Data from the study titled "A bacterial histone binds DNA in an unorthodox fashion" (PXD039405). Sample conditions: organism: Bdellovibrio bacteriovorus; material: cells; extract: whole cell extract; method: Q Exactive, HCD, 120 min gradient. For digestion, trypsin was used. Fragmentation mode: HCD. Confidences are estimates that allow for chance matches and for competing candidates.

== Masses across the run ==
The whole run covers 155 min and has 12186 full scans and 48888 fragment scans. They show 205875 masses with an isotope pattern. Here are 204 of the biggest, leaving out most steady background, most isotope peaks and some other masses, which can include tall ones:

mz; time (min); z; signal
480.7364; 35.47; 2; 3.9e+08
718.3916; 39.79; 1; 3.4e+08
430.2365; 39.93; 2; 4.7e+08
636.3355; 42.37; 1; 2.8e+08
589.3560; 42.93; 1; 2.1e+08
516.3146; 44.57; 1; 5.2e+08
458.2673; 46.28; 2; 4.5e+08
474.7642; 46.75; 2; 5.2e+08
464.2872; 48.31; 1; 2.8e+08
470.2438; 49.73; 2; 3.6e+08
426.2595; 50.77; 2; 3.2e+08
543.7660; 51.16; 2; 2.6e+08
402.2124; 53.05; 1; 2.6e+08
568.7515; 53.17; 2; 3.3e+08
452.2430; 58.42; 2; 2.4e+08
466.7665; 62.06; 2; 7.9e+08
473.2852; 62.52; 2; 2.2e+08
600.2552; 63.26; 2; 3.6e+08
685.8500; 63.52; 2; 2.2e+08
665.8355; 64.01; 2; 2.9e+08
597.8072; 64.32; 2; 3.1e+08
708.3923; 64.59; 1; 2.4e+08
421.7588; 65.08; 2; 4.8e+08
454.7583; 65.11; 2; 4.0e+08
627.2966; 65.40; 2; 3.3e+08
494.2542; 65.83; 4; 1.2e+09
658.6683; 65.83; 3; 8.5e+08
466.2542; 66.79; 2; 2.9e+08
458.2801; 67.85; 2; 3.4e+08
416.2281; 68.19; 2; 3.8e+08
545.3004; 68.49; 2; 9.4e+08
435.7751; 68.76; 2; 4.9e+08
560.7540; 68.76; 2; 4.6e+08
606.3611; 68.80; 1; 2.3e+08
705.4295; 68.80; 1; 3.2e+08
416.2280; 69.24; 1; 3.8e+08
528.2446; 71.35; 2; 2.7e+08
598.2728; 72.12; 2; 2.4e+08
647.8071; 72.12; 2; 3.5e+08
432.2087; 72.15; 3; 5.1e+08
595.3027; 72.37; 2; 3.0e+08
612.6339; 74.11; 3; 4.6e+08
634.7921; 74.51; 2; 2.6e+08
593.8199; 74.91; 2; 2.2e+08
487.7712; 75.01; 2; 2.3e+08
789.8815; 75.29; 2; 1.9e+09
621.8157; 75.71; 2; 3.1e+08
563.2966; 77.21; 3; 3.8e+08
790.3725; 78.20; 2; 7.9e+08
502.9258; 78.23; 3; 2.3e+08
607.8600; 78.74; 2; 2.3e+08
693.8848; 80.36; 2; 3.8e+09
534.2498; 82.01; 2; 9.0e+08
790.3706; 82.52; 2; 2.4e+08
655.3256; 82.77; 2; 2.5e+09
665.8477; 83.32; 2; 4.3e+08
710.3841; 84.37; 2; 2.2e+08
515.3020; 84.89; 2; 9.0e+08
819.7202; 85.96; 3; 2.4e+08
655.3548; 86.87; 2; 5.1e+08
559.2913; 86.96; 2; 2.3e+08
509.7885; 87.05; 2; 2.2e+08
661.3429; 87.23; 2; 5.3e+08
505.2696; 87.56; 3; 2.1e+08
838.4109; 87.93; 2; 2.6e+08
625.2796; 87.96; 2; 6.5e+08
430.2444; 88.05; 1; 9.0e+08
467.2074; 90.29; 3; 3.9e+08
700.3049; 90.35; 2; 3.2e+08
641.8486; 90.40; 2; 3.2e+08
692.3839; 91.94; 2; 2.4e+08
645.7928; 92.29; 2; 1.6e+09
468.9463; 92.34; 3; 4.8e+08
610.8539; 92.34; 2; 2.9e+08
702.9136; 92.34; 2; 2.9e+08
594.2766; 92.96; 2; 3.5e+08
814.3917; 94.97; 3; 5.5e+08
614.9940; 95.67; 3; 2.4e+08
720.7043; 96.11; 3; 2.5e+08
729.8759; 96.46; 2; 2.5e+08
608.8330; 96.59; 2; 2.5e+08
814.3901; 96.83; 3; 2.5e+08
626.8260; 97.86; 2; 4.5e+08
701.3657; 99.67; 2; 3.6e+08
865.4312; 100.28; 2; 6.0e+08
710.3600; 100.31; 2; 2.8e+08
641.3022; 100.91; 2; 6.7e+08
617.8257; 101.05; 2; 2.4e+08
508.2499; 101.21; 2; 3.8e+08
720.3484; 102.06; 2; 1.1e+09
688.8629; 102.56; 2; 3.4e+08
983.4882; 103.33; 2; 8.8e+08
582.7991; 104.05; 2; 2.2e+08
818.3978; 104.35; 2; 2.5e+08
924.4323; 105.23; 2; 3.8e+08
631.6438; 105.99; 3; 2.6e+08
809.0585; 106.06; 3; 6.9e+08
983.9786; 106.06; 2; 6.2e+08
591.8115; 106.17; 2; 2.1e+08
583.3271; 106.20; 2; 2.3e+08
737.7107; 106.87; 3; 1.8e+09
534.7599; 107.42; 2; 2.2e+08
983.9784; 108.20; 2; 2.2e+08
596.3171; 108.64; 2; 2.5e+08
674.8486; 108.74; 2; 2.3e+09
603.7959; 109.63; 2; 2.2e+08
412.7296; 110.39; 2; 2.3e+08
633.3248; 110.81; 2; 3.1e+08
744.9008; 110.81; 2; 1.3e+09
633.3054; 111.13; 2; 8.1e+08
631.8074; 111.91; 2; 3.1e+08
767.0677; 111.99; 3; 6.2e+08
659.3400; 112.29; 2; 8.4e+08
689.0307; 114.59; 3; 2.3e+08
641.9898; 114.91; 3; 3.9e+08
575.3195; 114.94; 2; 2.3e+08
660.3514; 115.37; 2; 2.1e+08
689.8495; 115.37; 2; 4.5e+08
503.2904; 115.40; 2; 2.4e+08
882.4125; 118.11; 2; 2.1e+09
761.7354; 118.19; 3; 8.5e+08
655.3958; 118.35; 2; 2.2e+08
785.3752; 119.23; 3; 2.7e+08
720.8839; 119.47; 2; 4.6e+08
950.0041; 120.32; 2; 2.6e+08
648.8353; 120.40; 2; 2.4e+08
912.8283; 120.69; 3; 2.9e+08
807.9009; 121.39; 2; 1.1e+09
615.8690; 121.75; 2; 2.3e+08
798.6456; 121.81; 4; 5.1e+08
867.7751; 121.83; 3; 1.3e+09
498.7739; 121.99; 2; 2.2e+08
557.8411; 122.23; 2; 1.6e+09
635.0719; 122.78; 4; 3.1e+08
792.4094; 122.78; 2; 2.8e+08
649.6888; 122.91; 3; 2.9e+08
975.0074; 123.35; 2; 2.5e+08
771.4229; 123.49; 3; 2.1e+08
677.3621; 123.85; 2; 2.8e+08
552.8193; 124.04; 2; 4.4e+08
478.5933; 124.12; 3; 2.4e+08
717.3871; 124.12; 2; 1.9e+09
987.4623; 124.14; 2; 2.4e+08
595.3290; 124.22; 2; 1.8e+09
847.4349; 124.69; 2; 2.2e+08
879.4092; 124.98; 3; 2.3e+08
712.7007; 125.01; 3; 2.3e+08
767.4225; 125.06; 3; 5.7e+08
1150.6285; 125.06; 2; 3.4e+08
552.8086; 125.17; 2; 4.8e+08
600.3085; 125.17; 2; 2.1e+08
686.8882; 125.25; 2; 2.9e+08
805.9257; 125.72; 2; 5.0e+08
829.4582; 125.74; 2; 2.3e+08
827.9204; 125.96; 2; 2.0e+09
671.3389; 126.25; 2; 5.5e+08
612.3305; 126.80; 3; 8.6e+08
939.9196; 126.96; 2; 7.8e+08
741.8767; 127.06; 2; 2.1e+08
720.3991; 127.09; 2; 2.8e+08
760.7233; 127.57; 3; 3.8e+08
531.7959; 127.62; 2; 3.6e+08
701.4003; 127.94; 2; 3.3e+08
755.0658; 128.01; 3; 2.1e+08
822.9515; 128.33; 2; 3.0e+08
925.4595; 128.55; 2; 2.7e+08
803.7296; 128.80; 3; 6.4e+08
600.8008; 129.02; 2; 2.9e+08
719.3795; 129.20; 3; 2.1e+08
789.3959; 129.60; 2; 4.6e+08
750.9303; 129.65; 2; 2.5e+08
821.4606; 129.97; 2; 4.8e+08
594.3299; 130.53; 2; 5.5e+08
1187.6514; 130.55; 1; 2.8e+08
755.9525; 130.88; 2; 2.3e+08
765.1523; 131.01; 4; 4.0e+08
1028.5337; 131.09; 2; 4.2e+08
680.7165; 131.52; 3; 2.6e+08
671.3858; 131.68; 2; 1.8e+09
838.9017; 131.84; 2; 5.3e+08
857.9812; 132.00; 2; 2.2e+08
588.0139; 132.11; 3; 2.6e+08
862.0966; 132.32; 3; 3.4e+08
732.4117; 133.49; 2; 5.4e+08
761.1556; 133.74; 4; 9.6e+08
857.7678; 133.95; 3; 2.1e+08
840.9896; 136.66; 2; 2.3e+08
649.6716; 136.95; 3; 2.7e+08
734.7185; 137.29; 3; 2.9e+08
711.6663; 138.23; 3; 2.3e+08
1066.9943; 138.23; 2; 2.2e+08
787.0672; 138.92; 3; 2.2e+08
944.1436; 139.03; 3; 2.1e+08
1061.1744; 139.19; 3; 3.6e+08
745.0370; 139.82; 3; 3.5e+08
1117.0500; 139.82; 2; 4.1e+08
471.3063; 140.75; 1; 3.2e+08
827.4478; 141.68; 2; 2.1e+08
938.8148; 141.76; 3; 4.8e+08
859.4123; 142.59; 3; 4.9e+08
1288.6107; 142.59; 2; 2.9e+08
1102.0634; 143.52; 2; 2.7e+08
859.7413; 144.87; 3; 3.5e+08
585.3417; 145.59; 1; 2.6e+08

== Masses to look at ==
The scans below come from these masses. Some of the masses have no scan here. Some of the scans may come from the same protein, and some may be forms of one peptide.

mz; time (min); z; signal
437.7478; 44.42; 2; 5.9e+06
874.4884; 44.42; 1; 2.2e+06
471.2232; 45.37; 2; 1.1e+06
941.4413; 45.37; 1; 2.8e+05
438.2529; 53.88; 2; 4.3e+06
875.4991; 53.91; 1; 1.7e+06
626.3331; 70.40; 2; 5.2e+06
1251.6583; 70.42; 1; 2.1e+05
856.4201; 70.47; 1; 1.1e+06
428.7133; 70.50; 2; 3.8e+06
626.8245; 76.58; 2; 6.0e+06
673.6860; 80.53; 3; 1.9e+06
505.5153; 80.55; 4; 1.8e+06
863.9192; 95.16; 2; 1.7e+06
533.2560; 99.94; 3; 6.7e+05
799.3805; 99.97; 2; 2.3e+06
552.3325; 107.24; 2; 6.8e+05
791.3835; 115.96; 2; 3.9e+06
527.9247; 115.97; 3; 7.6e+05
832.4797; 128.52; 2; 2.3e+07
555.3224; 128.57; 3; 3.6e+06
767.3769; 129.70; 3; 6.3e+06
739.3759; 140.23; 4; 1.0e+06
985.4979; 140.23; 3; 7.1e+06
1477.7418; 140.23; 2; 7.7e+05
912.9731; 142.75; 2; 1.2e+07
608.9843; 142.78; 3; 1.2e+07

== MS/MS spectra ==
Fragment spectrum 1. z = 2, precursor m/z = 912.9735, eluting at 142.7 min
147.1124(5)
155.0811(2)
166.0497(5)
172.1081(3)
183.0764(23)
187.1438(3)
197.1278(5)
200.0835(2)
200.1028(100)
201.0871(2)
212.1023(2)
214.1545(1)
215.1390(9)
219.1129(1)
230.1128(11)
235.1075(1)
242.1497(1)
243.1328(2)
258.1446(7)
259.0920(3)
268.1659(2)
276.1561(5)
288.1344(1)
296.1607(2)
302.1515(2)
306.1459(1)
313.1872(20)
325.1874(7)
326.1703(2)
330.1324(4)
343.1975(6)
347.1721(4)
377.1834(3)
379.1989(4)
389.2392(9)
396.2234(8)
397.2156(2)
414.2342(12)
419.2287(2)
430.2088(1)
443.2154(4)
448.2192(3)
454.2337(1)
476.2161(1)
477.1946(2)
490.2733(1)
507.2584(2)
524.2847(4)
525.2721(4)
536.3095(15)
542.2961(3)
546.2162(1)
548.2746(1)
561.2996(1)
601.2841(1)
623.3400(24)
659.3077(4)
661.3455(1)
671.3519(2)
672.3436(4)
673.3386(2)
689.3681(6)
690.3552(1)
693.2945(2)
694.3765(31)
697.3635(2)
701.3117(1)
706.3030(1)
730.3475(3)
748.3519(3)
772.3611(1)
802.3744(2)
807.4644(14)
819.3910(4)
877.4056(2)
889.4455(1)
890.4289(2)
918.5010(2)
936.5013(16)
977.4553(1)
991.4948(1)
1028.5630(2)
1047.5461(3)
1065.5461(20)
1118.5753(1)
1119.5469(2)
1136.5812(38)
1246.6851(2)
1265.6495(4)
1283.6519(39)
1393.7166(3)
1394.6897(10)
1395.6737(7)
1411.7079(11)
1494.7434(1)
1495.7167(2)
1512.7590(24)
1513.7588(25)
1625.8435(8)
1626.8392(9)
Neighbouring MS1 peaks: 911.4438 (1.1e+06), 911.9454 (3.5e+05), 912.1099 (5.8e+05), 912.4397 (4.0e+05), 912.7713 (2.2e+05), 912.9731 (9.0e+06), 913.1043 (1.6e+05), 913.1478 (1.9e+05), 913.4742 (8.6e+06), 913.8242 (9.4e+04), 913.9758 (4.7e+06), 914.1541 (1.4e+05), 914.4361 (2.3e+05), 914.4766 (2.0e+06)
Proposed sequence: AQITQFAEEIASFLEK (high)
From: Phosphoglucosamine mutase (glmM, Q6MLS4)
Peaks accounted for: 147.1124 is y1+, 172.1081 is a2+, 183.0764 is b2-NH3+, 187.1438 is int. IT-CO, 197.1278 is int. IT-H2O, 200.1028 is b2+, 201.0871 is int. AE, 212.1023 is int. TQ-H2O, 214.1545 is int. QI-CO, 215.1390 is int. IT, 219.1129 is int. FA, 230.1128 is int. TQ, 235.1075 is int. SF, 242.1497 is int. QI, 243.1328 is int. EI, 258.1446 is y2-H2O+, 259.0920 is int. EE, 276.1561 is y2+, 288.1344 is int. ASF-H2O, 296.1607 is b3-NH3+, 306.1459 is int. ASF, 313.1872 is b3+, 325.1874 is int. QIT-H2O, 330.1324 is int. AEE, 343.1975 is int. QIT, 347.1721 is int. QFA, 377.1834 is int. TQF, 389.2392 is y3+, 396.2234 is b4-H2O+, 414.2342 is b4+, 419.2287 is int. IASF, 443.2154 is int. AEEI, 448.2192 is int. TQFA, 476.2161 is int. QFAE, 477.1946 is int. FAEE, 524.2847 is b5-H2O+, 525.2721 is b5-NH3+, 536.3095 is y4+, 542.2961 is b5+, 623.3400 is y5+, 671.3519 is b6-H2O+, 689.3681 is b6+, 694.3765 is y6+, 807.4644 is y7+, 889.4455 is b8+, 918.5010 is y8-H2O+, 936.5013 is y8+, 1047.5461 is y9-H2O+, 1065.5461 is y9+, 1118.5753 is y10-H2O+, 1119.5469 is y10-NH3+, 1136.5812 is y10+, 1265.6495 is y11-H2O+, 1283.6519 is y11+, 1394.6897 is y12-NH3+, 1411.7079 is y12+, 1494.7434 is y13-H2O+, 1495.7167 is y13-NH3+, 1512.7590 is y13+, 1513.7588 is y13+ isotope, 1625.8435 is y14+, 1626.8392 is y14+ isotope

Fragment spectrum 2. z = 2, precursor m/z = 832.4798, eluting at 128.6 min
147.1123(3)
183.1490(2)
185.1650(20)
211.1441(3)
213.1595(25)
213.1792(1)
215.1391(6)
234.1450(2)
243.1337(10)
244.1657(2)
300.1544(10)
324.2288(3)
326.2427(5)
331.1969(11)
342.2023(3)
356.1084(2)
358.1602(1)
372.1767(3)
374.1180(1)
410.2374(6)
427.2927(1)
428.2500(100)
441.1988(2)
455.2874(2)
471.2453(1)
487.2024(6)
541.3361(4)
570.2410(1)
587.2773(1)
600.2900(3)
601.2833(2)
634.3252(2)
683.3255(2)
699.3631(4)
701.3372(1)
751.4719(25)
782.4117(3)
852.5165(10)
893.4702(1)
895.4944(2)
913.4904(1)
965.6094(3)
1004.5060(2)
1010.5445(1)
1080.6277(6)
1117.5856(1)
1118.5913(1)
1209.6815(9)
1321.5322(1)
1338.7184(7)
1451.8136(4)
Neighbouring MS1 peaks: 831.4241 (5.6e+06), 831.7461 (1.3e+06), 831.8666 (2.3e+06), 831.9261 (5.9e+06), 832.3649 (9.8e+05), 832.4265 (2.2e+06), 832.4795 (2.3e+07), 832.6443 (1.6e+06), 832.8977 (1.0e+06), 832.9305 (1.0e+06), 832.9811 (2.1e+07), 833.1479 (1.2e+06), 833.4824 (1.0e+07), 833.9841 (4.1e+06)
Proposed sequence: LVLEEDLTPLLPPSK (high)
From: Phosphoglucosamine mutase (glmM, Q6MLS4)
Peaks accounted for: 147.1123 is y1+, 183.1490 is int. PL-CO, 185.1650 is a2+, 211.1441 is int. PL, 213.1595 is b2+, 215.1391 is int. LT, 234.1450 is y2+, 243.1337 is int. LE, 324.2288 is int. PLL, 326.2427 is b3+, 331.1969 is y3+, 342.2023 is int. VLE, 356.1084 is int. EED-H2O, 358.1602 is int. EDL, 372.1767 is int. LEE, 374.1180 is int. EED, 410.2374 is y4-H2O+, 427.2927 is a4+, 428.2500 is y4+, 455.2874 is b4+, 471.2453 is int. VLEE, 487.2024 is int. LEED, 541.3361 is y5+, 699.3631 is b6+, 751.4719 is y7+, 852.5165 is y8+, 895.4944 is b8-H2O+, 913.4904 is b8+, 965.6094 is y9+, 1010.5445 is b9+, 1080.6277 is y10+, 1209.6815 is y11+, 1338.7184 is y12+, 1451.8136 is y13+

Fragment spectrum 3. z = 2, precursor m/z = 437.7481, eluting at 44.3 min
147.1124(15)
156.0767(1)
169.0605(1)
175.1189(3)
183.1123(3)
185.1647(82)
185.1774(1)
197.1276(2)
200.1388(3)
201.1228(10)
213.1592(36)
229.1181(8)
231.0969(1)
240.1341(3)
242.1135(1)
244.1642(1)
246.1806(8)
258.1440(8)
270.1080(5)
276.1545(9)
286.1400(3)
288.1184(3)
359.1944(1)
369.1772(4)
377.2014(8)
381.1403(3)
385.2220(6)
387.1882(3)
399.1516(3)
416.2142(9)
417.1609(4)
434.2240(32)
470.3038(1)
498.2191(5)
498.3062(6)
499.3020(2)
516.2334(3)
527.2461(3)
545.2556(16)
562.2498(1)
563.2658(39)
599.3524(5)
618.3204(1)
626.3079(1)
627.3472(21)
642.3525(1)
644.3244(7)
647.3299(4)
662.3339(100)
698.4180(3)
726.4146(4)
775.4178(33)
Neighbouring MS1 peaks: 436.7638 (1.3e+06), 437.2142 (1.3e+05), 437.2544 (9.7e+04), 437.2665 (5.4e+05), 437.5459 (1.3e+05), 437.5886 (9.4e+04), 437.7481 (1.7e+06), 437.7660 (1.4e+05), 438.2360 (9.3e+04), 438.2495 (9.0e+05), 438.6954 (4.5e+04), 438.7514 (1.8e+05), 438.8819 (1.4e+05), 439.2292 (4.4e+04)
Proposed sequence: VLVEGTEK (high)
From: Phosphoglucosamine mutase (glmM, Q6MLS4)
Peaks accounted for: 147.1124 is y1+, 185.1647 is a2+, 201.1228 is int. VE-CO, 213.1592 is b2+, 229.1181 is int. VE, 231.0969 is int. TE, 258.1440 is y2-H2O+, 270.1080 is int. EGT-H2O, 276.1545 is y2+, 286.1400 is int. VEG, 288.1184 is int. EGT, 359.1944 is y3-H2O+, 377.2014 is y3+, 387.1882 is int. VEGT, 416.2142 is y4-H2O+, 417.1609 is int. EGTE, 434.2240 is y4+, 545.2556 is y5-H2O+, 563.2658 is y5+, 644.3244 is y6-H2O+, 662.3339 is y6+, 775.4178 is y7+

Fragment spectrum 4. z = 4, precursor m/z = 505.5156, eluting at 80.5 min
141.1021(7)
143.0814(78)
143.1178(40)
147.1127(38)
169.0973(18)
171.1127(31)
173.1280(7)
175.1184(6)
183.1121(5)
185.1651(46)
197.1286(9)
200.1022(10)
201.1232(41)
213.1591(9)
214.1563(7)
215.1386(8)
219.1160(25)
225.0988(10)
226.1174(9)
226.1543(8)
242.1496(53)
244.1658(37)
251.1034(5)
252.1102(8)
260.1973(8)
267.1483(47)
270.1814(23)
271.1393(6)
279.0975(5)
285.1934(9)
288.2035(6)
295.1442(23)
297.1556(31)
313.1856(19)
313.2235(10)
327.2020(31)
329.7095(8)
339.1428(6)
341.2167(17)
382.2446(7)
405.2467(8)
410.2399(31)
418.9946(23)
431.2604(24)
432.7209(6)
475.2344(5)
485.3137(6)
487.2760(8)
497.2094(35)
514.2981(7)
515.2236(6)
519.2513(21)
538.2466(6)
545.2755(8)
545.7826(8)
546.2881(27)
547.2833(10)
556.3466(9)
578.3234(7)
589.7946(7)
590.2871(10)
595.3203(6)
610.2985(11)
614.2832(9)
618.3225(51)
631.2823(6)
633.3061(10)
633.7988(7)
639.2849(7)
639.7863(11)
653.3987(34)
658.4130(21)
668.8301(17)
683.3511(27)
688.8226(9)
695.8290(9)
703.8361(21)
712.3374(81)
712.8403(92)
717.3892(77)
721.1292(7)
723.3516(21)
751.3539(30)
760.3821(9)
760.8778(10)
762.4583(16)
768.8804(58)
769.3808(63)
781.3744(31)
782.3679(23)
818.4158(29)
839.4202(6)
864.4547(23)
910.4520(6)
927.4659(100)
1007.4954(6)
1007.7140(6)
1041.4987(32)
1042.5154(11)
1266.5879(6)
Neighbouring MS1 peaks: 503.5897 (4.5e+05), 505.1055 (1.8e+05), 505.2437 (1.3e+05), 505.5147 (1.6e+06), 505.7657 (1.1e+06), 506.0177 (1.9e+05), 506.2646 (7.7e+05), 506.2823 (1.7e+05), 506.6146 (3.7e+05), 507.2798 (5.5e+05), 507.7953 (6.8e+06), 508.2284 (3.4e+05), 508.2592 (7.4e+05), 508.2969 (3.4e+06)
Proposed sequence: AAAGIVISASHNPFHDNGIK (high)
From: Phosphoglucosamine mutase (glmM, Q6MLS4)
Peaks accounted for: 143.0814 is b2+, 147.1127 is y1+, 200.1022 is int. AAG, 242.1496 is int. AGI, 260.1973 is y2+, 270.1814 is int. GIV, 271.1393 is b4+, 313.1856 is int. AAGI, 339.1428 is int. SHN, 341.2167 is int. AGIV, 431.2604 is y4+, 475.2344 is y13+++, 546.2881 is y5+, 589.7946 is y10++, 595.3203 is b13++, 633.3061 is y11++, 668.8301 is y12++, 683.3511 is y6+, 703.8361 is y13-NH3++, 712.3374 is y13++, 712.8403 is y13++ isotope, 768.8804 is y14++, 769.3808 is y14++ isotope, 818.4158 is y15++, 910.4520 is y8-NH3+, 927.4659 is y8+, 1041.4987 is y9+

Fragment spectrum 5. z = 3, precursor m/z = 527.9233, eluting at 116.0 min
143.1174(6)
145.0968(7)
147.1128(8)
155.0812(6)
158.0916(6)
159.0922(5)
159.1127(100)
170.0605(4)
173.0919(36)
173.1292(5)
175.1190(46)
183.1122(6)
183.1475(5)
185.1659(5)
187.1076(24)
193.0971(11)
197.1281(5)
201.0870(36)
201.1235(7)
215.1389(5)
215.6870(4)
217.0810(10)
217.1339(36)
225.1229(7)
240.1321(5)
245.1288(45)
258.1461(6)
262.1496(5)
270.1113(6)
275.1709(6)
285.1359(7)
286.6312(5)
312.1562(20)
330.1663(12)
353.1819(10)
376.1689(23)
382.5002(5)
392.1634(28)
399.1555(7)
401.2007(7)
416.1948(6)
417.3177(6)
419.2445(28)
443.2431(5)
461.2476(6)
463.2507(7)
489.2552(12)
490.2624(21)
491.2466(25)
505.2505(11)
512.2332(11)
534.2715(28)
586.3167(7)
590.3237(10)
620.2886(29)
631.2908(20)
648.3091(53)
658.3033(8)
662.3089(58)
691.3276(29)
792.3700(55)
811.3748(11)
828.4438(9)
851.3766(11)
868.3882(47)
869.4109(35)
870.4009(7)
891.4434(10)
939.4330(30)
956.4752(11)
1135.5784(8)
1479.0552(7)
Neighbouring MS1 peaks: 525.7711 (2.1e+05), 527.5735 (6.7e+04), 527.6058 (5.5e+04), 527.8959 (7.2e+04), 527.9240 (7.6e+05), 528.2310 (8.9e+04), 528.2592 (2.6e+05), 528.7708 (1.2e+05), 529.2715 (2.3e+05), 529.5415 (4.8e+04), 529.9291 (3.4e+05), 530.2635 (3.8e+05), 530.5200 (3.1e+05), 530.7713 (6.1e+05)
Proposed sequence: AELSELAGYNDMIR (high)
From: Phosphoglucosamine mutase (glmM, Q6MLS4)
Peaks accounted for: 158.0916 is y1-NH3+, 173.0919 is a2+, 175.1190 is y1+, 201.0870 is b2+, 312.1562 is int. ELS-H2O, 330.1663 is int. ELS, 401.2007 is b4+, 419.2445 is y3+, 512.2332 is b5-H2O+, 534.2715 is y4+, 631.2908 is y5-NH3+, 648.3091 is y5+, 811.3748 is y6+, 851.3766 is y7-NH3+, 868.3882 is y7+, 939.4330 is y8+

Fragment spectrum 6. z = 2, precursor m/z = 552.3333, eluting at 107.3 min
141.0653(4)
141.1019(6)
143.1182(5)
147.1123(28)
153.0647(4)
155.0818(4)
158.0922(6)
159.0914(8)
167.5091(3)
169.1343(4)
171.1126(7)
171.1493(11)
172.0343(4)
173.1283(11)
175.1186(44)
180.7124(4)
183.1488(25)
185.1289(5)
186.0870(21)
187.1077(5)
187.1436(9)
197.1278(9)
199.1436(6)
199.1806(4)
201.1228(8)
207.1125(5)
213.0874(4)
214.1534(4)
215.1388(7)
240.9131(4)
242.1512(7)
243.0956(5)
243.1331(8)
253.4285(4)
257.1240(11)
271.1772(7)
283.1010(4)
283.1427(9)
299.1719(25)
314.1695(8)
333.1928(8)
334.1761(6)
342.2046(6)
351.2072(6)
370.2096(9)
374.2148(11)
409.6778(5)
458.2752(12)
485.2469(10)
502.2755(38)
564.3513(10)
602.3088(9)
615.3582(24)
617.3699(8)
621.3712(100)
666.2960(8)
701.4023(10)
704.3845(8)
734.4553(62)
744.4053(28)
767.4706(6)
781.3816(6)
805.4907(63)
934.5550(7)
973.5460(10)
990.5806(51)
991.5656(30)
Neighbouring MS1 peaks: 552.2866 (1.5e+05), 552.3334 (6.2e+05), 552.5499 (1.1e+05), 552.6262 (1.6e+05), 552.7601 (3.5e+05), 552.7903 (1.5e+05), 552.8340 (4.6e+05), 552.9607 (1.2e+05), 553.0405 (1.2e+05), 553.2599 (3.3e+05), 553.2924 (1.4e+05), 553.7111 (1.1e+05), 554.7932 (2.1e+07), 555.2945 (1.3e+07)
Proposed sequence: IGQAIGYLLR (high)
From: Phosphoglucosamine mutase (glmM, Q6MLS4)
Peaks accounted for: 143.1182 is a2+, 158.0922 is y1-NH3+, 171.1126 is b2+, 175.1186 is y1+, 185.1289 is int. AI, 186.0870 is int. GQ, 242.1512 is int. AIG, 257.1240 is int. GQA, 271.1772 is a3+, 299.1719 is b3+, 334.1761 is int. IGY, 370.2096 is b4+, 564.3513 is y4+, 621.3712 is y5+, 734.4553 is y6+, 805.4907 is y7+, 973.5460 is y9-NH3+, 990.5806 is y9+

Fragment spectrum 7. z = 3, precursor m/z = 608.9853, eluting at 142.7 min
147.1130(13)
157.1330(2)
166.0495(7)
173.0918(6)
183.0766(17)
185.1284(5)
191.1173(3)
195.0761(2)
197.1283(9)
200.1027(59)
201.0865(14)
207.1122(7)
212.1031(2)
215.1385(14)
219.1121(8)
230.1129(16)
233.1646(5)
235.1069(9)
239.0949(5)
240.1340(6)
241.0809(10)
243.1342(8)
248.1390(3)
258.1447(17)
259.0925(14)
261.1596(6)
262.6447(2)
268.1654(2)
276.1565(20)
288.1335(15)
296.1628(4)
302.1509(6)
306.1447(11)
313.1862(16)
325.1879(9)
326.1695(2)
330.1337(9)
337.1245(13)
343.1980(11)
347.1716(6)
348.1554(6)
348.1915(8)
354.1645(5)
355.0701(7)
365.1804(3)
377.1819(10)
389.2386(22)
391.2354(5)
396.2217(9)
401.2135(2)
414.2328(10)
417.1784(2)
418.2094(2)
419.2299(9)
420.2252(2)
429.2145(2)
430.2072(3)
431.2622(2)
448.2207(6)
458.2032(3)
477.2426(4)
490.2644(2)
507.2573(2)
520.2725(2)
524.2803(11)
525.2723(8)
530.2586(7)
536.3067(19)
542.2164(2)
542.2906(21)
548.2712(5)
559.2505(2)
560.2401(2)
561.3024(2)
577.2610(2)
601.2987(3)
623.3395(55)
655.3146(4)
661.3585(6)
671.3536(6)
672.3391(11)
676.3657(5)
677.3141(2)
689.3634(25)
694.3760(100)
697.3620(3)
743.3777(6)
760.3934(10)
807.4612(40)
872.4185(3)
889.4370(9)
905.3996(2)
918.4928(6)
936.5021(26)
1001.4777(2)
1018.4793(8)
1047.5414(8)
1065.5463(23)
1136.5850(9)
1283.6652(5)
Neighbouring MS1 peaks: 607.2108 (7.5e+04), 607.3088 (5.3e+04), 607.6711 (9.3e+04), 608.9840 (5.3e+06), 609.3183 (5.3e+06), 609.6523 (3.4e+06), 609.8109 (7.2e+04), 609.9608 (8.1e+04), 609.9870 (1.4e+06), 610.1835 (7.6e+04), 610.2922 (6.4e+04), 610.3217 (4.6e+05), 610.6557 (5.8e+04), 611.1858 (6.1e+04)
Same neutral mass as scan 1, in a different charge state and at about the same time. Shared peaks include that scan's y4+, y5+, y6+, y7+, y8+, y9+, y10+ and y11+.
Proposed sequence: AQITQFAEEIASFLEK (high)
From: Phosphoglucosamine mutase (glmM, Q6MLS4)
Peaks accounted for: 147.1130 is y1+, 157.1330 is int. IA-CO, 173.0918 is int. AE-CO, 183.0766 is b2-NH3+, 185.1284 is int. IA, 191.1173 is int. FA-CO, 197.1283 is int. IT-H2O, 200.1027 is b2+, 201.0865 is int. AE, 207.1122 is int. SF-CO, 212.1031 is int. TQ-H2O, 215.1385 is int. IT, 219.1121 is int. FA, 230.1129 is int. TQ, 233.1646 is int. FL-CO, 235.1069 is int. SF, 241.0809 is int. EE-H2O, 243.1342 is int. EI, 258.1447 is y2-H2O+, 259.0925 is int. EE, 261.1596 is int. FL, 276.1565 is y2+, 288.1335 is int. ASF-H2O, 296.1628 is b3-NH3+, 306.1447 is int. ASF, 313.1862 is b3+, 325.1879 is int. QIT-H2O, 343.1980 is int. QIT, 347.1716 is int. QFA, 348.1554 is int. FAE, 348.1915 is int. SFL, 377.1819 is int. TQF, 389.2386 is y3+, 396.2217 is b4-H2O+, 414.2328 is b4+, 419.2299 is int. IASF, 448.2207 is int. TQFA, 490.2644 is int. ITQF, 524.2803 is b5-H2O+, 525.2723 is b5-NH3+, 536.3067 is y4+, 542.2906 is b5+, 623.3395 is y5+, 671.3536 is b6-H2O+, 672.3391 is b6-NH3+, 676.3657 is y6-H2O+, 689.3634 is b6+, 694.3760 is y6+, 697.3620 is y12-H2O++, 743.3777 is b7-NH3+, 760.3934 is b7+, 807.4612 is y7+, 872.4185 is b8-NH3+, 889.4370 is b8+, 918.4928 is y8-H2O+, 936.5021 is y8+, 1018.4793 is b9+, 1047.5414 is y9-H2O+, 1065.5463 is y9+, 1136.5850 is y10+, 1283.6652 is y11+

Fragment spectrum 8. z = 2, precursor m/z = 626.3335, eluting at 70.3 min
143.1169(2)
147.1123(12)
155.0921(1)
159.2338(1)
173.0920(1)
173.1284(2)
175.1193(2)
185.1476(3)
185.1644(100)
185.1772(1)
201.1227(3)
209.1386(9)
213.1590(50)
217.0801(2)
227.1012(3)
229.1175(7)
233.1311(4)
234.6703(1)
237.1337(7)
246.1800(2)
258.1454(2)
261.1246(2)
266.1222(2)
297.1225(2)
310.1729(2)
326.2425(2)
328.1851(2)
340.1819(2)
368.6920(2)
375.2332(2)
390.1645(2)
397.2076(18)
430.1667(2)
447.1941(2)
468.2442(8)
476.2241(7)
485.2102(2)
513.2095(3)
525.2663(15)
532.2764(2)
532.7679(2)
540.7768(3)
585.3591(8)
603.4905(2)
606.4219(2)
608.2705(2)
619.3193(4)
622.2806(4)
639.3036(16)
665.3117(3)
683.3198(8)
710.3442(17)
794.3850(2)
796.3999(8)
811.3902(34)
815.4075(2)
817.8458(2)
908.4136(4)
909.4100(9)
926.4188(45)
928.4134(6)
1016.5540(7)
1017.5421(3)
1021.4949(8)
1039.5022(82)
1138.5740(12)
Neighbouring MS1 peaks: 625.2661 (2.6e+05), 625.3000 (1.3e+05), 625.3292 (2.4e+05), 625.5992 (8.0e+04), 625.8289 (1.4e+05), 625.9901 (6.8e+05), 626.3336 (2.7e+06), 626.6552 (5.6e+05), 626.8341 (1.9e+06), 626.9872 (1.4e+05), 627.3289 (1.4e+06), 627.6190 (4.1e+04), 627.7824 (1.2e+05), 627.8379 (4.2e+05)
Proposed sequence: IVLDTANGASYK (high)
From: Phosphoglucosamine mutase (glmM, Q6MLS4)
Peaks accounted for: 147.1123 is y1+, 173.0920 is int. TA, 185.1644 is a2+, 201.1227 is int. LD-CO, 213.1590 is b2+, 217.0801 is int. DT, 229.1175 is int. LD, 310.1729 is y2+, 326.2425 is b3+, 328.1851 is int. VLD, 397.2076 is y3+, 468.2442 is y4+, 525.2663 is y5+, 622.2806 is y6-NH3+, 639.3036 is y6+, 710.3442 is y7+, 811.3902 is y8+, 908.4136 is y9-H2O+, 926.4188 is y9+, 1021.4949 is y10-H2O+, 1039.5022 is y10+, 1138.5740 is y11+

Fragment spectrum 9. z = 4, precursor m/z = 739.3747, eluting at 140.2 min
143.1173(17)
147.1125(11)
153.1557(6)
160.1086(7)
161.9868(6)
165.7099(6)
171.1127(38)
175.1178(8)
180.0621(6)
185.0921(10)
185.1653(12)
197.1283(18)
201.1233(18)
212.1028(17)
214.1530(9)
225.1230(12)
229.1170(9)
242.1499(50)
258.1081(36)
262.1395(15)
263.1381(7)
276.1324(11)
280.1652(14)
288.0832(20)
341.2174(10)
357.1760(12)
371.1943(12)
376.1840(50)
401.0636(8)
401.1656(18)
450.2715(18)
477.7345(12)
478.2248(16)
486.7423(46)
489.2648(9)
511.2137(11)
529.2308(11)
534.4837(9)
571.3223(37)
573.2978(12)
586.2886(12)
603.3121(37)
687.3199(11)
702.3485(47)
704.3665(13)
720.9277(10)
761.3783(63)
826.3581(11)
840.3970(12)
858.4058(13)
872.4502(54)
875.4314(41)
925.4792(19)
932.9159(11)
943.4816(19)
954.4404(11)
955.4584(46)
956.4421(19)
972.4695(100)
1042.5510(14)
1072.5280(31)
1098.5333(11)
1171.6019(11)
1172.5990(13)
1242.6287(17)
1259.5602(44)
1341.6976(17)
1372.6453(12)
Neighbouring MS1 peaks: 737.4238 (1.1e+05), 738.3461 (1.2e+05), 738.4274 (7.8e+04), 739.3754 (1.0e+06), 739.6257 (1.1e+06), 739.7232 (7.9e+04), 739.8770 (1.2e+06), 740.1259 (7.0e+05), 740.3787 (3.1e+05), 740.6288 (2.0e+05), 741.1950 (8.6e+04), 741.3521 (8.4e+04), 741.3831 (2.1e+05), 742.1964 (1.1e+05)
Proposed sequence: VAPSIFQELGAEVIQLGDDPNGTNINDK (high)
From: Phosphoglucosamine mutase (glmM, Q6MLS4)
Peaks accounted for: 143.1173 is a2+, 147.1125 is y1+, 171.1127 is b2+, 185.0921 is int. PS, 201.1233 is int. SI, 212.1028 is int. PN, 214.1530 is int. IQ-CO, 229.1170 is int. EV, 242.1499 is int. IQ, 258.1081 is int. QE, 262.1395 is y2+, 276.1324 is int. FQ, 288.0832 is int. GDD, 341.2174 is int. VIQ, 357.1760 is int. GAEV, 371.1943 is int. QEL, 376.1840 is y3+, 401.1656 is int. LGDD, 450.2715 is b5-H2O+, 477.7345 is y9-H2O++, 478.2248 is y9-NH3++, 486.7423 is y9++, 489.2648 is y4+, 586.2886 is y5-NH3+, 603.3121 is y5+, 687.3199 is y6-NH3+, 702.3485 is int. PSIFQE, 704.3665 is y6+, 761.3783 is y7+, 858.4058 is y8-NH3+, 872.4502 is b8+, 875.4314 is y8+, 955.4584 is y9-NH3+, 972.4695 is y9+, 1042.5510 is b10+, 1242.6287 is b12+, 1259.5602 is y12+, 1341.6976 is b13+, 1372.6453 is y13+

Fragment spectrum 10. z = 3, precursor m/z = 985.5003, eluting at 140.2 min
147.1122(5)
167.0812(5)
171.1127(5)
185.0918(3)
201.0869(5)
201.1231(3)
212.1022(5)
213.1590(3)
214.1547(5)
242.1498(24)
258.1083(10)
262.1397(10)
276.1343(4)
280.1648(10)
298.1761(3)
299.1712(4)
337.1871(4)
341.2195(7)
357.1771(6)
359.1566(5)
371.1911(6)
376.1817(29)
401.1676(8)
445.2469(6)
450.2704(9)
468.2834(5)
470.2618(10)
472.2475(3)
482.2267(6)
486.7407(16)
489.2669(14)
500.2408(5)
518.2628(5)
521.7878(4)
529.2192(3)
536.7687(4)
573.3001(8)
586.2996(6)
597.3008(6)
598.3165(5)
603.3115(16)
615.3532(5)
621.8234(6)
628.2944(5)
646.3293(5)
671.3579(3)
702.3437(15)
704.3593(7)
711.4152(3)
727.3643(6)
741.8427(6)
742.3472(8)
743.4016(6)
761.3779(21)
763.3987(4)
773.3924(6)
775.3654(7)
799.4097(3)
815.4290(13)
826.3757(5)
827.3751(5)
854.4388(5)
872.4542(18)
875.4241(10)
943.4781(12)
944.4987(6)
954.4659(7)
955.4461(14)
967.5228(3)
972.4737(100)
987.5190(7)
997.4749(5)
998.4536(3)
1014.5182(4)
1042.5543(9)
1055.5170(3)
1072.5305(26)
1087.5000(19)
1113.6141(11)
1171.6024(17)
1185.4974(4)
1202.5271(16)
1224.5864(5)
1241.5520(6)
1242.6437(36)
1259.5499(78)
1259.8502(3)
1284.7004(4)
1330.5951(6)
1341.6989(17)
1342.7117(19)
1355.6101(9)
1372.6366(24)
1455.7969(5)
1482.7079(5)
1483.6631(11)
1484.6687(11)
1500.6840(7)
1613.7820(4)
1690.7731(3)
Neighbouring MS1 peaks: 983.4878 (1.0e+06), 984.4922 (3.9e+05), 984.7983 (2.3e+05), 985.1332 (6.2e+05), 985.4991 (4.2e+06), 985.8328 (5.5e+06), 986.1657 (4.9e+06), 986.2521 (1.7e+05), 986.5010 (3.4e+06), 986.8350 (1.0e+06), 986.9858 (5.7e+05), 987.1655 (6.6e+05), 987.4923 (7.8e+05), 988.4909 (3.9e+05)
The same neutral mass as scan 9, at another charge and at about the same time. The peaks in common include that scan's y5+, y6+, y7+, y8+, y9+, y9++, y12+ and y13+.
Proposed sequence: VAPSIFQELGAEVIQLGDDPNGTNINDK (high)
From: Phosphoglucosamine mutase (glmM, Q6MLS4)
Peaks accounted for: 147.1122 is y1+, 167.0812 is int. PS-H2O, 171.1127 is b2+, 185.0918 is int. PS, 201.0869 is int. AE, 201.1231 is int. SI, 212.1022 is int. PN, 213.1590 is int. VI, 214.1547 is int. IQ-CO, 242.1498 is int. IQ, 258.1083 is int. QE, 262.1397 is y2+, 276.1343 is int. FQ, 280.1648 is int. PSI-H2O, 298.1761 is int. PSI, 299.1712 is int. QLG, 337.1871 is b4-H2O+, 341.2195 is int. VIQ, 357.1771 is int. GAEV, 359.1566 is y3-NH3+, 371.1911 is int. QEL, 376.1817 is y3+, 401.1676 is int. LGDD, 445.2469 is int. PSIF, 450.2704 is b5-H2O+, 468.2834 is b5+, 470.2618 is int. EVIQ, 472.2475 is y4-NH3+, 486.7407 is y9++, 489.2669 is y4+, 518.2628 is int. IFQE, 573.3001 is int. PSIFQ, 597.3008 is int. PNGTNI, 603.3115 is y5+, 615.3532 is b6+, 702.3437 is int. PSIFQE, 704.3593 is y6+, 741.8427 is y14-H2O++, 742.3472 is y14-NH3++, 743.4016 is b7+, 761.3779 is y7+, 854.4388 is b8-H2O+, 872.4542 is b8+, 875.4241 is y8+, 954.4659 is y9-H2O+, 955.4461 is y9-NH3+, 967.5228 is b9-H2O+, 972.4737 is y9+, 1042.5543 is b10+, 1087.5000 is y10+, 1185.4974 is y11-NH3+, 1202.5271 is y11+, 1241.5520 is y12-H2O+, 1242.6437 is b12+, 1259.5499 is y12+, 1341.6989 is b13+, 1342.7117 is b13+ isotope, 1355.6101 is y13-NH3+, 1372.6366 is y13+, 1482.7079 is y14-H2O+, 1483.6631 is y14-NH3+, 1484.6687 is y14-NH3+ isotope, 1500.6840 is y14+, 1613.7820 is y15+

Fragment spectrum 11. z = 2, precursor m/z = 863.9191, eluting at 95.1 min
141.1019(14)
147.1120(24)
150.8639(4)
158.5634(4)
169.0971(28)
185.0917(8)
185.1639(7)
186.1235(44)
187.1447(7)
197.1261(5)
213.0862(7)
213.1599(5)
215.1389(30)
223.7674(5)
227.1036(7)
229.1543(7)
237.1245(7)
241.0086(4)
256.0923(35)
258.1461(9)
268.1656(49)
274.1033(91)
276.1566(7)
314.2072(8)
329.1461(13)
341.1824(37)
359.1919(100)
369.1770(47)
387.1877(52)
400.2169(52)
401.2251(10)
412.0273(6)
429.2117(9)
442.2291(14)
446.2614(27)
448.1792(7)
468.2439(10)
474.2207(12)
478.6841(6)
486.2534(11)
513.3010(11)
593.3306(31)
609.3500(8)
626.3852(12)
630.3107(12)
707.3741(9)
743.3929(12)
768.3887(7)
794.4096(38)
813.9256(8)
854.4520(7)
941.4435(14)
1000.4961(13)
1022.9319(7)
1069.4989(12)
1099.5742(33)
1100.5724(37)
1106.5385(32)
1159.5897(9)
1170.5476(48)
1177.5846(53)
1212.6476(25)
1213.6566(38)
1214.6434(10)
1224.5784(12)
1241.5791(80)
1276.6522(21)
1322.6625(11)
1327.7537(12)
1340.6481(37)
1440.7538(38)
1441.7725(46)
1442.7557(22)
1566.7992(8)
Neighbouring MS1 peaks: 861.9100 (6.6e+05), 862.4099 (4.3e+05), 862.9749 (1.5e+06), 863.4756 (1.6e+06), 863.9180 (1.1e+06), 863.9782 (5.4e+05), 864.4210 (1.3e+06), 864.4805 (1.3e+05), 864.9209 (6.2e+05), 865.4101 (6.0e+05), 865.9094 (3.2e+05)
Proposed sequence: GDTLVATQM[+15.9949]SNFGLEK (high)
From: Phosphoglucosamine mutase (glmM, Q6MLS4)
Peaks accounted for: 147.1120 is y1+, 256.0923 is b3-H2O+, 258.1461 is y2-H2O+, 274.1033 is b3+, 276.1566 is y2+, 314.2072 is int. TLV, 359.1919 is a4+, 369.1770 is b4-H2O+, 387.1877 is b4+, 400.2169 is int. VATQ, 446.2614 is y4+, 468.2439 is b5-H2O+, 486.2534 is b5+, 593.3306 is y5+, 707.3741 is y6+, 768.3887 is b8-H2O+, 794.4096 is y7+, 941.4435 is y8+, 1069.4989 is y9+, 1170.5476 is y10+, 1177.5846 is y11-CH4SO+, 1241.5791 is y11+, 1276.6522 is y12-CH4SO+, 1322.6625 is y12-H2O+, 1340.6481 is y12+

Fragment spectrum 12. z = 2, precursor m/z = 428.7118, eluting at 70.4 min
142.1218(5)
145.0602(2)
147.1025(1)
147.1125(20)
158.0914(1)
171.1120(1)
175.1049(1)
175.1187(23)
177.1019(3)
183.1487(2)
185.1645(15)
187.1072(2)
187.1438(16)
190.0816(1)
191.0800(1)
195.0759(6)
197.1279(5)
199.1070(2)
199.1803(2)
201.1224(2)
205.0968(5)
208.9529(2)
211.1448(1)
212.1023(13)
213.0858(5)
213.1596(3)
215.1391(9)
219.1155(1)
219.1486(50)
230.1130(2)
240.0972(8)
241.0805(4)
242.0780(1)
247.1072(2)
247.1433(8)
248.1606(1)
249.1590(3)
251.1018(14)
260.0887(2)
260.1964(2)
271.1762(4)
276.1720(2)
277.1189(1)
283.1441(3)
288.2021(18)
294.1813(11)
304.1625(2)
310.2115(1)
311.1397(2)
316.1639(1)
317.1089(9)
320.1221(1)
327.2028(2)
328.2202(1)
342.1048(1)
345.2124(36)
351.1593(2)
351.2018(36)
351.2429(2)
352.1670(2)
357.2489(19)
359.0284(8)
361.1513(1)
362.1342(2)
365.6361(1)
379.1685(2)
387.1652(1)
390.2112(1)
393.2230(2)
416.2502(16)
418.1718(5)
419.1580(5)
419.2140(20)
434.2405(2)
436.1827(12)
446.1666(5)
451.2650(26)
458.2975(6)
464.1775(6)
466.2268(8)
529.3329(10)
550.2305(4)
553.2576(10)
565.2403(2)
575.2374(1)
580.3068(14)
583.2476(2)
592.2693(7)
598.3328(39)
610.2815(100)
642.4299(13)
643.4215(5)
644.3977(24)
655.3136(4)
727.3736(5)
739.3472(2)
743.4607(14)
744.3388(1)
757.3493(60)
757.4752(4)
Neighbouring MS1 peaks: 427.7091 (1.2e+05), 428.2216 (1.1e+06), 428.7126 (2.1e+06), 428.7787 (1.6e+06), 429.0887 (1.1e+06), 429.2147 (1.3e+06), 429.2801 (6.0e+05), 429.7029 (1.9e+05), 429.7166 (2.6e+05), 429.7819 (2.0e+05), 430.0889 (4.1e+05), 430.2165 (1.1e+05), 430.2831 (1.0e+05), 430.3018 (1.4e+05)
Proposed sequence: VFGSDGFK (high)
From: Phosphoglucosamine mutase (glmM, Q6MLS4)
Peaks accounted for: 147.1125 is y1+, 219.1486 is a2+, 242.0780 is int. GSD-H2O, 247.1433 is b2+, 260.0887 is int. GSD, 276.1720 is a3+, 294.1813 is y2+, 304.1625 is b3+, 317.1089 is int. GSDG, 320.1221 is int. DGF, 351.2018 is y3+, 466.2268 is y4+, 553.2576 is y5+, 592.2693 is y6-H2O+, 610.2815 is y6+, 757.3493 is y7+
Looks chimeric with: VLSVTPIK (2+), giving 213.1596 is b2+, 260.1964 is y2+, 357.2489 is y3+, 458.2975 is y4+, 644.3977 is y6+, 757.4752 is y7+

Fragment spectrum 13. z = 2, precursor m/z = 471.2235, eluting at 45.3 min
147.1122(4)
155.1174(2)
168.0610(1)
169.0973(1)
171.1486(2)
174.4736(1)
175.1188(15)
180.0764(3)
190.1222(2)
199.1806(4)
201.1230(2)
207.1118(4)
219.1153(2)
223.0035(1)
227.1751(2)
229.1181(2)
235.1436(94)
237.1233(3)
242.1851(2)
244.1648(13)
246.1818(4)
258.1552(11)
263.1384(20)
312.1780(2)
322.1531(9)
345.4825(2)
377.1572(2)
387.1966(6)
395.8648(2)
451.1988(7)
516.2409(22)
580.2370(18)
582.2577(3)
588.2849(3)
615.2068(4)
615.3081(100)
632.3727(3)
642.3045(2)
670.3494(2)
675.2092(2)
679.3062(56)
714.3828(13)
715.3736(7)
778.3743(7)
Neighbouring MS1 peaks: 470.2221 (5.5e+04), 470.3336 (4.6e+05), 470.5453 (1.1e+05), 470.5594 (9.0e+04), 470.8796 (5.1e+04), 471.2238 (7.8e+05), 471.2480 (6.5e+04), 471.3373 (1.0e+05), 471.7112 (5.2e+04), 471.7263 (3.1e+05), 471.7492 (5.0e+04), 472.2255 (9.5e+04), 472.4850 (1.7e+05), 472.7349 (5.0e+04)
Proposed sequence: YVVEEM[+15.9949]R (high)
From: Phosphoglucosamine mutase (glmM, Q6MLS4)
Peaks accounted for: 175.1188 is y1+, 201.1230 is int. VE-CO, 229.1181 is int. VE, 235.1436 is a2+, 258.1552 is y2-CH4SO+, 263.1384 is b2+, 322.1531 is y2+, 387.1966 is y3-CH4SO+, 451.1988 is y3+, 516.2409 is y4-CH4SO+, 580.2370 is y4+, 615.3081 is y5-CH4SO+, 679.3062 is y5+, 778.3743 is y6+

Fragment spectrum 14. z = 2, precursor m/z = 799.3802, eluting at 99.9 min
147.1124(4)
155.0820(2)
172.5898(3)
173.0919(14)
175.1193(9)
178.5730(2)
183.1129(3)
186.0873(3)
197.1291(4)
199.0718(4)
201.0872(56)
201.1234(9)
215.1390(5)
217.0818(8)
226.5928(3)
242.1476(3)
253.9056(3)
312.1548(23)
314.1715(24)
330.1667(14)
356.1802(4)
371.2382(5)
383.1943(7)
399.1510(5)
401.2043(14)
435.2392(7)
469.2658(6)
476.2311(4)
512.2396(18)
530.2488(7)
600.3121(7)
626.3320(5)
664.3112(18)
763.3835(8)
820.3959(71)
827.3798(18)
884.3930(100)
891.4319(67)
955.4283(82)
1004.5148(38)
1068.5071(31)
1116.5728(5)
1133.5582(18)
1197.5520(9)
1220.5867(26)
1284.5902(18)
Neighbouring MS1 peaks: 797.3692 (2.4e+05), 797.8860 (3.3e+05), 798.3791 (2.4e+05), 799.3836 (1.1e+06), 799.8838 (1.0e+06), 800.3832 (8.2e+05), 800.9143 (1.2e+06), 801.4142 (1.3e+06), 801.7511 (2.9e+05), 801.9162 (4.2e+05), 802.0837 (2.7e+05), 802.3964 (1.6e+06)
Compared with scan 5, this peptide measures about 16.00 Da heavier. Shared peaks include that scan's b2+, b4+ and y1+. Moved by the same mass: that scan's y3+ to 435.2392, y5+ to 664.3112, y6+ to 827.3798, y7+ to 884.3930, y8+ to 955.4283.
Proposed sequence: AELSELAGYNDM[+15.9949]IR (high)
From: Phosphoglucosamine mutase (glmM, Q6MLS4)
Peaks accounted for: 173.0919 is a2+, 175.1193 is y1+, 183.1129 is int. LS-H2O, 199.0718 is int. SE-H2O, 201.0872 is b2+, 201.1234 is int. LS, 217.0818 is int. SE, 312.1548 is int. ELS-H2O, 314.1715 is b3+, 330.1667 is int. ELS, 371.2382 is y3-CH4SO+, 383.1943 is b4-H2O+, 401.2043 is b4+, 435.2392 is y3+, 512.2396 is b5-H2O+, 530.2488 is b5+, 600.3121 is y5-CH4SO+, 664.3112 is y5+, 820.3959 is y7-CH4SO+, 827.3798 is y6+, 884.3930 is y7+, 891.4319 is y8-CH4SO+, 955.4283 is y8+, 1004.5148 is y9-CH4SO+, 1068.5071 is y9+, 1133.5582 is y10-CH4SO+, 1197.5520 is y10+, 1220.5867 is y11-CH4SO+, 1284.5902 is y11+

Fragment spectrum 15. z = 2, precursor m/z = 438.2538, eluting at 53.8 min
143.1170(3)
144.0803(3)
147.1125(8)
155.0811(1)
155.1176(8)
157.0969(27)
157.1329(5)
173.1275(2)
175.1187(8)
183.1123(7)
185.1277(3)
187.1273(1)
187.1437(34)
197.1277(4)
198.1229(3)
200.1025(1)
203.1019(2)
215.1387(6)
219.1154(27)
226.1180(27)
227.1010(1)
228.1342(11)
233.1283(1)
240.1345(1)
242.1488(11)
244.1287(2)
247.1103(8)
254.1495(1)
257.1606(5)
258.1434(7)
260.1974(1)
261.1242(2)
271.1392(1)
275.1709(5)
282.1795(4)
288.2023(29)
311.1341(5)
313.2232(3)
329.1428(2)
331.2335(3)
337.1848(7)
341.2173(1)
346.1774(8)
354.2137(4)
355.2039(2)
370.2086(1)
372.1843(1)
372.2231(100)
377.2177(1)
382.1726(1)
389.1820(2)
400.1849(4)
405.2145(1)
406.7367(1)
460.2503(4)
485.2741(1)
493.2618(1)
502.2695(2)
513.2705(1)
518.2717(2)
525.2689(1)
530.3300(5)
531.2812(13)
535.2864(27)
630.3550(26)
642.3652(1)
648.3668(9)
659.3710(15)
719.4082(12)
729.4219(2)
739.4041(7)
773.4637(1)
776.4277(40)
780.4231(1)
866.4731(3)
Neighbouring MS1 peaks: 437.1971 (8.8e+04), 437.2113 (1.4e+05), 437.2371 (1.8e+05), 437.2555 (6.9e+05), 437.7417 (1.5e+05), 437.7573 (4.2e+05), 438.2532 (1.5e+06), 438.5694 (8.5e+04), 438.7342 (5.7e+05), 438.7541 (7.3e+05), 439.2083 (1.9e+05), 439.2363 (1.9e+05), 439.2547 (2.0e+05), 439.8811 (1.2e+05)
Proposed sequence: VGALYPQK (high)
From: Phosphoglucosamine mutase (glmM, Q6MLS4)
Peaks accounted for: 147.1125 is y1+, 157.0969 is b2+, 157.1329 is int. AL-CO, 185.1277 is int. AL, 198.1229 is int. PQ-CO, 226.1180 is int. PQ, 228.1342 is b3+, 233.1283 is int. YP-CO, 242.1488 is int. GAL, 257.1606 is y2-H2O+, 258.1434 is y2-NH3+, 261.1242 is int. YP, 275.1709 is y2+, 313.2232 is a4+, 341.2173 is b4+, 354.2137 is y3-H2O+, 372.2231 is y3+, 389.1820 is int. YPQ, 405.2145 is int. GALY, 535.2864 is y4+, 648.3668 is y5+, 719.4082 is y6+, 776.4277 is y7+
Looks chimeric with: M[+15.9949]VVAGDLR (2+), giving 175.1187 is y1+, 247.1103 is b2+, 288.2023 is y2+, 346.1774 is b3+, 460.2503 is y4+, 630.3550 is y6+, 729.4219 is y7+

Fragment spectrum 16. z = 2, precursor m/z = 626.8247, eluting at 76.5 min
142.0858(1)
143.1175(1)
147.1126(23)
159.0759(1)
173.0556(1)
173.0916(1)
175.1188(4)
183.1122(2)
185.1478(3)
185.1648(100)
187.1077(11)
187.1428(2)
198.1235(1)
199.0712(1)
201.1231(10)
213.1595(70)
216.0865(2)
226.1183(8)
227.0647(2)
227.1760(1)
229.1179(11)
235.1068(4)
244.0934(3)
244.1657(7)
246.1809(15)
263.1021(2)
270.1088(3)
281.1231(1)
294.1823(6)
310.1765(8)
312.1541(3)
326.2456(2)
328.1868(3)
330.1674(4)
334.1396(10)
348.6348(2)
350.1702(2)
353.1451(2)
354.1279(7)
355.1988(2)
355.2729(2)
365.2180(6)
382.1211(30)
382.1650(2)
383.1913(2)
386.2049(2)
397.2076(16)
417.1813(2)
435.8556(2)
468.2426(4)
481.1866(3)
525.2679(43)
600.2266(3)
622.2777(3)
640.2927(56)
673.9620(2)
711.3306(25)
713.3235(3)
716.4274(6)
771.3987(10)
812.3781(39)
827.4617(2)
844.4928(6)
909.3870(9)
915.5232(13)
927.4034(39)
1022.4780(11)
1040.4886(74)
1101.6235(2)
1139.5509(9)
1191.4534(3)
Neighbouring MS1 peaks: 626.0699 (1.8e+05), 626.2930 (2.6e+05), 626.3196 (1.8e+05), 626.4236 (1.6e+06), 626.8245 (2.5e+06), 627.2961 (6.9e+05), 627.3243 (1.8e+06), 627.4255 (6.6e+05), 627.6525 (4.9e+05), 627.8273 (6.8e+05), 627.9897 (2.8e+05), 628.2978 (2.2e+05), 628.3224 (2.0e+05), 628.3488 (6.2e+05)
Against scan 8, the neutral mass is about 0.98 Da heavier. Shared peaks include scan 8's b2+, b3+, y1+, y2+, y3+, y4+ and y5+. Moved by the same mass: that scan's y6+ to 640.2927, y7+ to 711.3306, y8+ to 812.3781, y9+ to 927.4034, y10+ to 1040.4886.
Proposed sequence: IVLDTAN[+0.9840]GASYK (high)
From: Phosphoglucosamine mutase (glmM, Q6MLS4)
Peaks accounted for: 147.1126 is y1+, 159.0759 is int. AS, 173.0556 is int. N[+0.9840]G, 173.0916 is int. TA, 185.1648 is a2+, 201.1231 is int. LD-CO, 213.1595 is b2+, 229.1179 is int. LD, 244.0934 is int. AN[+0.9840]G, 310.1765 is y2+, 312.1541 is int. LDT-H2O, 326.2456 is b3+, 328.1868 is int. VLD, 330.1674 is int. LDT, 397.2076 is y3+, 468.2426 is y4+, 525.2679 is y5+, 622.2777 is y6-H2O+, 640.2927 is y6+, 711.3306 is y7+, 812.3781 is y8+, 909.3870 is y9-H2O+, 927.4034 is y9+, 1022.4780 is y10-H2O+, 1040.4886 is y10+, 1139.5509 is y11+

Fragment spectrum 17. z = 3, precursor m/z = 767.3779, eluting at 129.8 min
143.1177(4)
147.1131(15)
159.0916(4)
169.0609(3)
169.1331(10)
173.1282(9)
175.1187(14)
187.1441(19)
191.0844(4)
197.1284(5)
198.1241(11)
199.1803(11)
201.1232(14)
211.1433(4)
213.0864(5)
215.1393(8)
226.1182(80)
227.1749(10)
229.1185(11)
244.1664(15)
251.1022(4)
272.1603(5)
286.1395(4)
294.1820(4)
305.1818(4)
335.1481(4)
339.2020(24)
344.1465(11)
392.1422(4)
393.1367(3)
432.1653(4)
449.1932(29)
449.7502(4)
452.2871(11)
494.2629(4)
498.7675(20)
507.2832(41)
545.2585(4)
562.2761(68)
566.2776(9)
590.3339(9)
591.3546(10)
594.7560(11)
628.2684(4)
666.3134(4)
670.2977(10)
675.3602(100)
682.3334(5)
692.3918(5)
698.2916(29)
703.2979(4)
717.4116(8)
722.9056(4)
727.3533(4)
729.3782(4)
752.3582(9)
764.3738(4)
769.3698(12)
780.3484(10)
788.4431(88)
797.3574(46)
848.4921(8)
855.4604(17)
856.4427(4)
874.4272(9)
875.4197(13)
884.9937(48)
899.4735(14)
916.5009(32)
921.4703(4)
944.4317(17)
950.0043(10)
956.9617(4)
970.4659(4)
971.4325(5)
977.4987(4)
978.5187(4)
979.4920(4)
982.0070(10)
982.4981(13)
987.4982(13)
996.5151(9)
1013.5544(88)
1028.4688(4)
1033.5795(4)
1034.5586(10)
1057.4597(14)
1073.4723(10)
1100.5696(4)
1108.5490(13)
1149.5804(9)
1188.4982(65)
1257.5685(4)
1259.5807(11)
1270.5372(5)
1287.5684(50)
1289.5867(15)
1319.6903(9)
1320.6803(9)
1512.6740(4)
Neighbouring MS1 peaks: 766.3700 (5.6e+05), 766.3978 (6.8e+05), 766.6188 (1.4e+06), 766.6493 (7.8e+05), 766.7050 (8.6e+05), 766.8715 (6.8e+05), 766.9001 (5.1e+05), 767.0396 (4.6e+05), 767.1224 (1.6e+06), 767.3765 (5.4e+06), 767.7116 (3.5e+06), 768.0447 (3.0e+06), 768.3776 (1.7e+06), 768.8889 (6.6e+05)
Proposed sequence: MSDLNHVFEDVPQILINC[+57.0215]R (high)
From: Phosphoglucosamine mutase (glmM, Q6MLS4)
Peaks accounted for: 169.1331 is int. VP-CO, 175.1187 is y1+, 191.0844 is a2+, 197.1284 is int. VP, 198.1241 is int. PQ-CO, 199.1803 is int. IL-CO, 201.1232 is int. DL-CO, 226.1182 is int. PQ, 227.1749 is int. IL, 229.1185 is int. DL, 335.1481 is y2+, 339.2020 is int. PQI, 344.1465 is int. EDV, 392.1422 is int. FED, 432.1653 is y3-NH3+, 449.1932 is y3+, 452.2871 is int. PQIL, 498.7675 is y8-NH3++, 507.2832 is y8++, 562.2761 is y4+, 594.7560 is b10++, 670.2977 is a6+, 675.3602 is y5+, 698.2916 is b6+, 769.3698 is a7+, 788.4431 is y6+, 797.3574 is b7+, 899.4735 is y7-NH3+, 916.5009 is y7+, 944.4317 is b8+, 1013.5544 is y8+, 1073.4723 is b9+, 1188.4982 is b10+, 1270.5372 is b11-NH3+, 1287.5684 is b11+, 1512.6740 is b13+

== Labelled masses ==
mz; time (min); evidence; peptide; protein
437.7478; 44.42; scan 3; VLVEGTEK; glmM
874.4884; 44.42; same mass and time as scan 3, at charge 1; VLVEGTEK; glmM
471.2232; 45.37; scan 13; YVVEEM[+15.9949]R; glmM
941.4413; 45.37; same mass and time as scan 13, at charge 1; YVVEEM[+15.9949]R; glmM
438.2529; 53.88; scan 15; VGALYPQK; glmM
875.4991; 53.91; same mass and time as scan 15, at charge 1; VGALYPQK; glmM
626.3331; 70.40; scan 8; IVLDTANGASYK; glmM
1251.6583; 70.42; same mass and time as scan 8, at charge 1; IVLDTANGASYK; glmM
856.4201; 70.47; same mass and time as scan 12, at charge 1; VFGSDGFK; glmM
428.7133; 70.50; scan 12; VFGSDGFK; glmM
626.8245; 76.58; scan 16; IVLDTAN[+0.9840]GASYK; glmM
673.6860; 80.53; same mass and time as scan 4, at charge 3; AAAGIVISASHNPFHDNGIK; glmM
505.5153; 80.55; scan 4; AAAGIVISASHNPFHDNGIK; glmM
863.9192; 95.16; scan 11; GDTLVATQM[+15.9949]SNFGLEK; glmM
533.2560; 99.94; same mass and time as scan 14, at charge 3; AELSELAGYNDM[+15.9949]IR; glmM
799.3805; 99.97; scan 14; AELSELAGYNDM[+15.9949]IR; glmM
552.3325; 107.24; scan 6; IGQAIGYLLR; glmM
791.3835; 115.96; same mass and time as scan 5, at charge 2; AELSELAGYNDMIR; glmM
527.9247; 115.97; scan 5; AELSELAGYNDMIR; glmM
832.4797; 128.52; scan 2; LVLEEDLTPLLPPSK; glmM
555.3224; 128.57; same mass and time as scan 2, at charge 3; LVLEEDLTPLLPPSK; glmM
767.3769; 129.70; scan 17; MSDLNHVFEDVPQILINC[+57.0215]R; glmM
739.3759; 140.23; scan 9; VAPSIFQELGAEVIQLGDDPNGTNINDK; glmM
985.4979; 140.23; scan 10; VAPSIFQELGAEVIQLGDDPNGTNINDK; glmM
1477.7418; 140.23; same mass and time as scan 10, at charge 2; VAPSIFQELGAEVIQLGDDPNGTNINDK; glmM
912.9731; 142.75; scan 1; AQITQFAEEIASFLEK; glmM
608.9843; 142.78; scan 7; AQITQFAEEIASFLEK; glmM

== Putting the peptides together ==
- Scans 1, 2, 3, 4, 5, 6, 7, 8, 9, 10, 11, 12, 13, 14, 15, 16 and 17: 13 peptides of Phosphoglucosamine mutase (glmM, Q6MLS4). These scans cover residues 30-39, 100-127, 139-153, 187-234, 288-303, 321-327, 370-388, 393-406 and 431-454 of its 457 residues.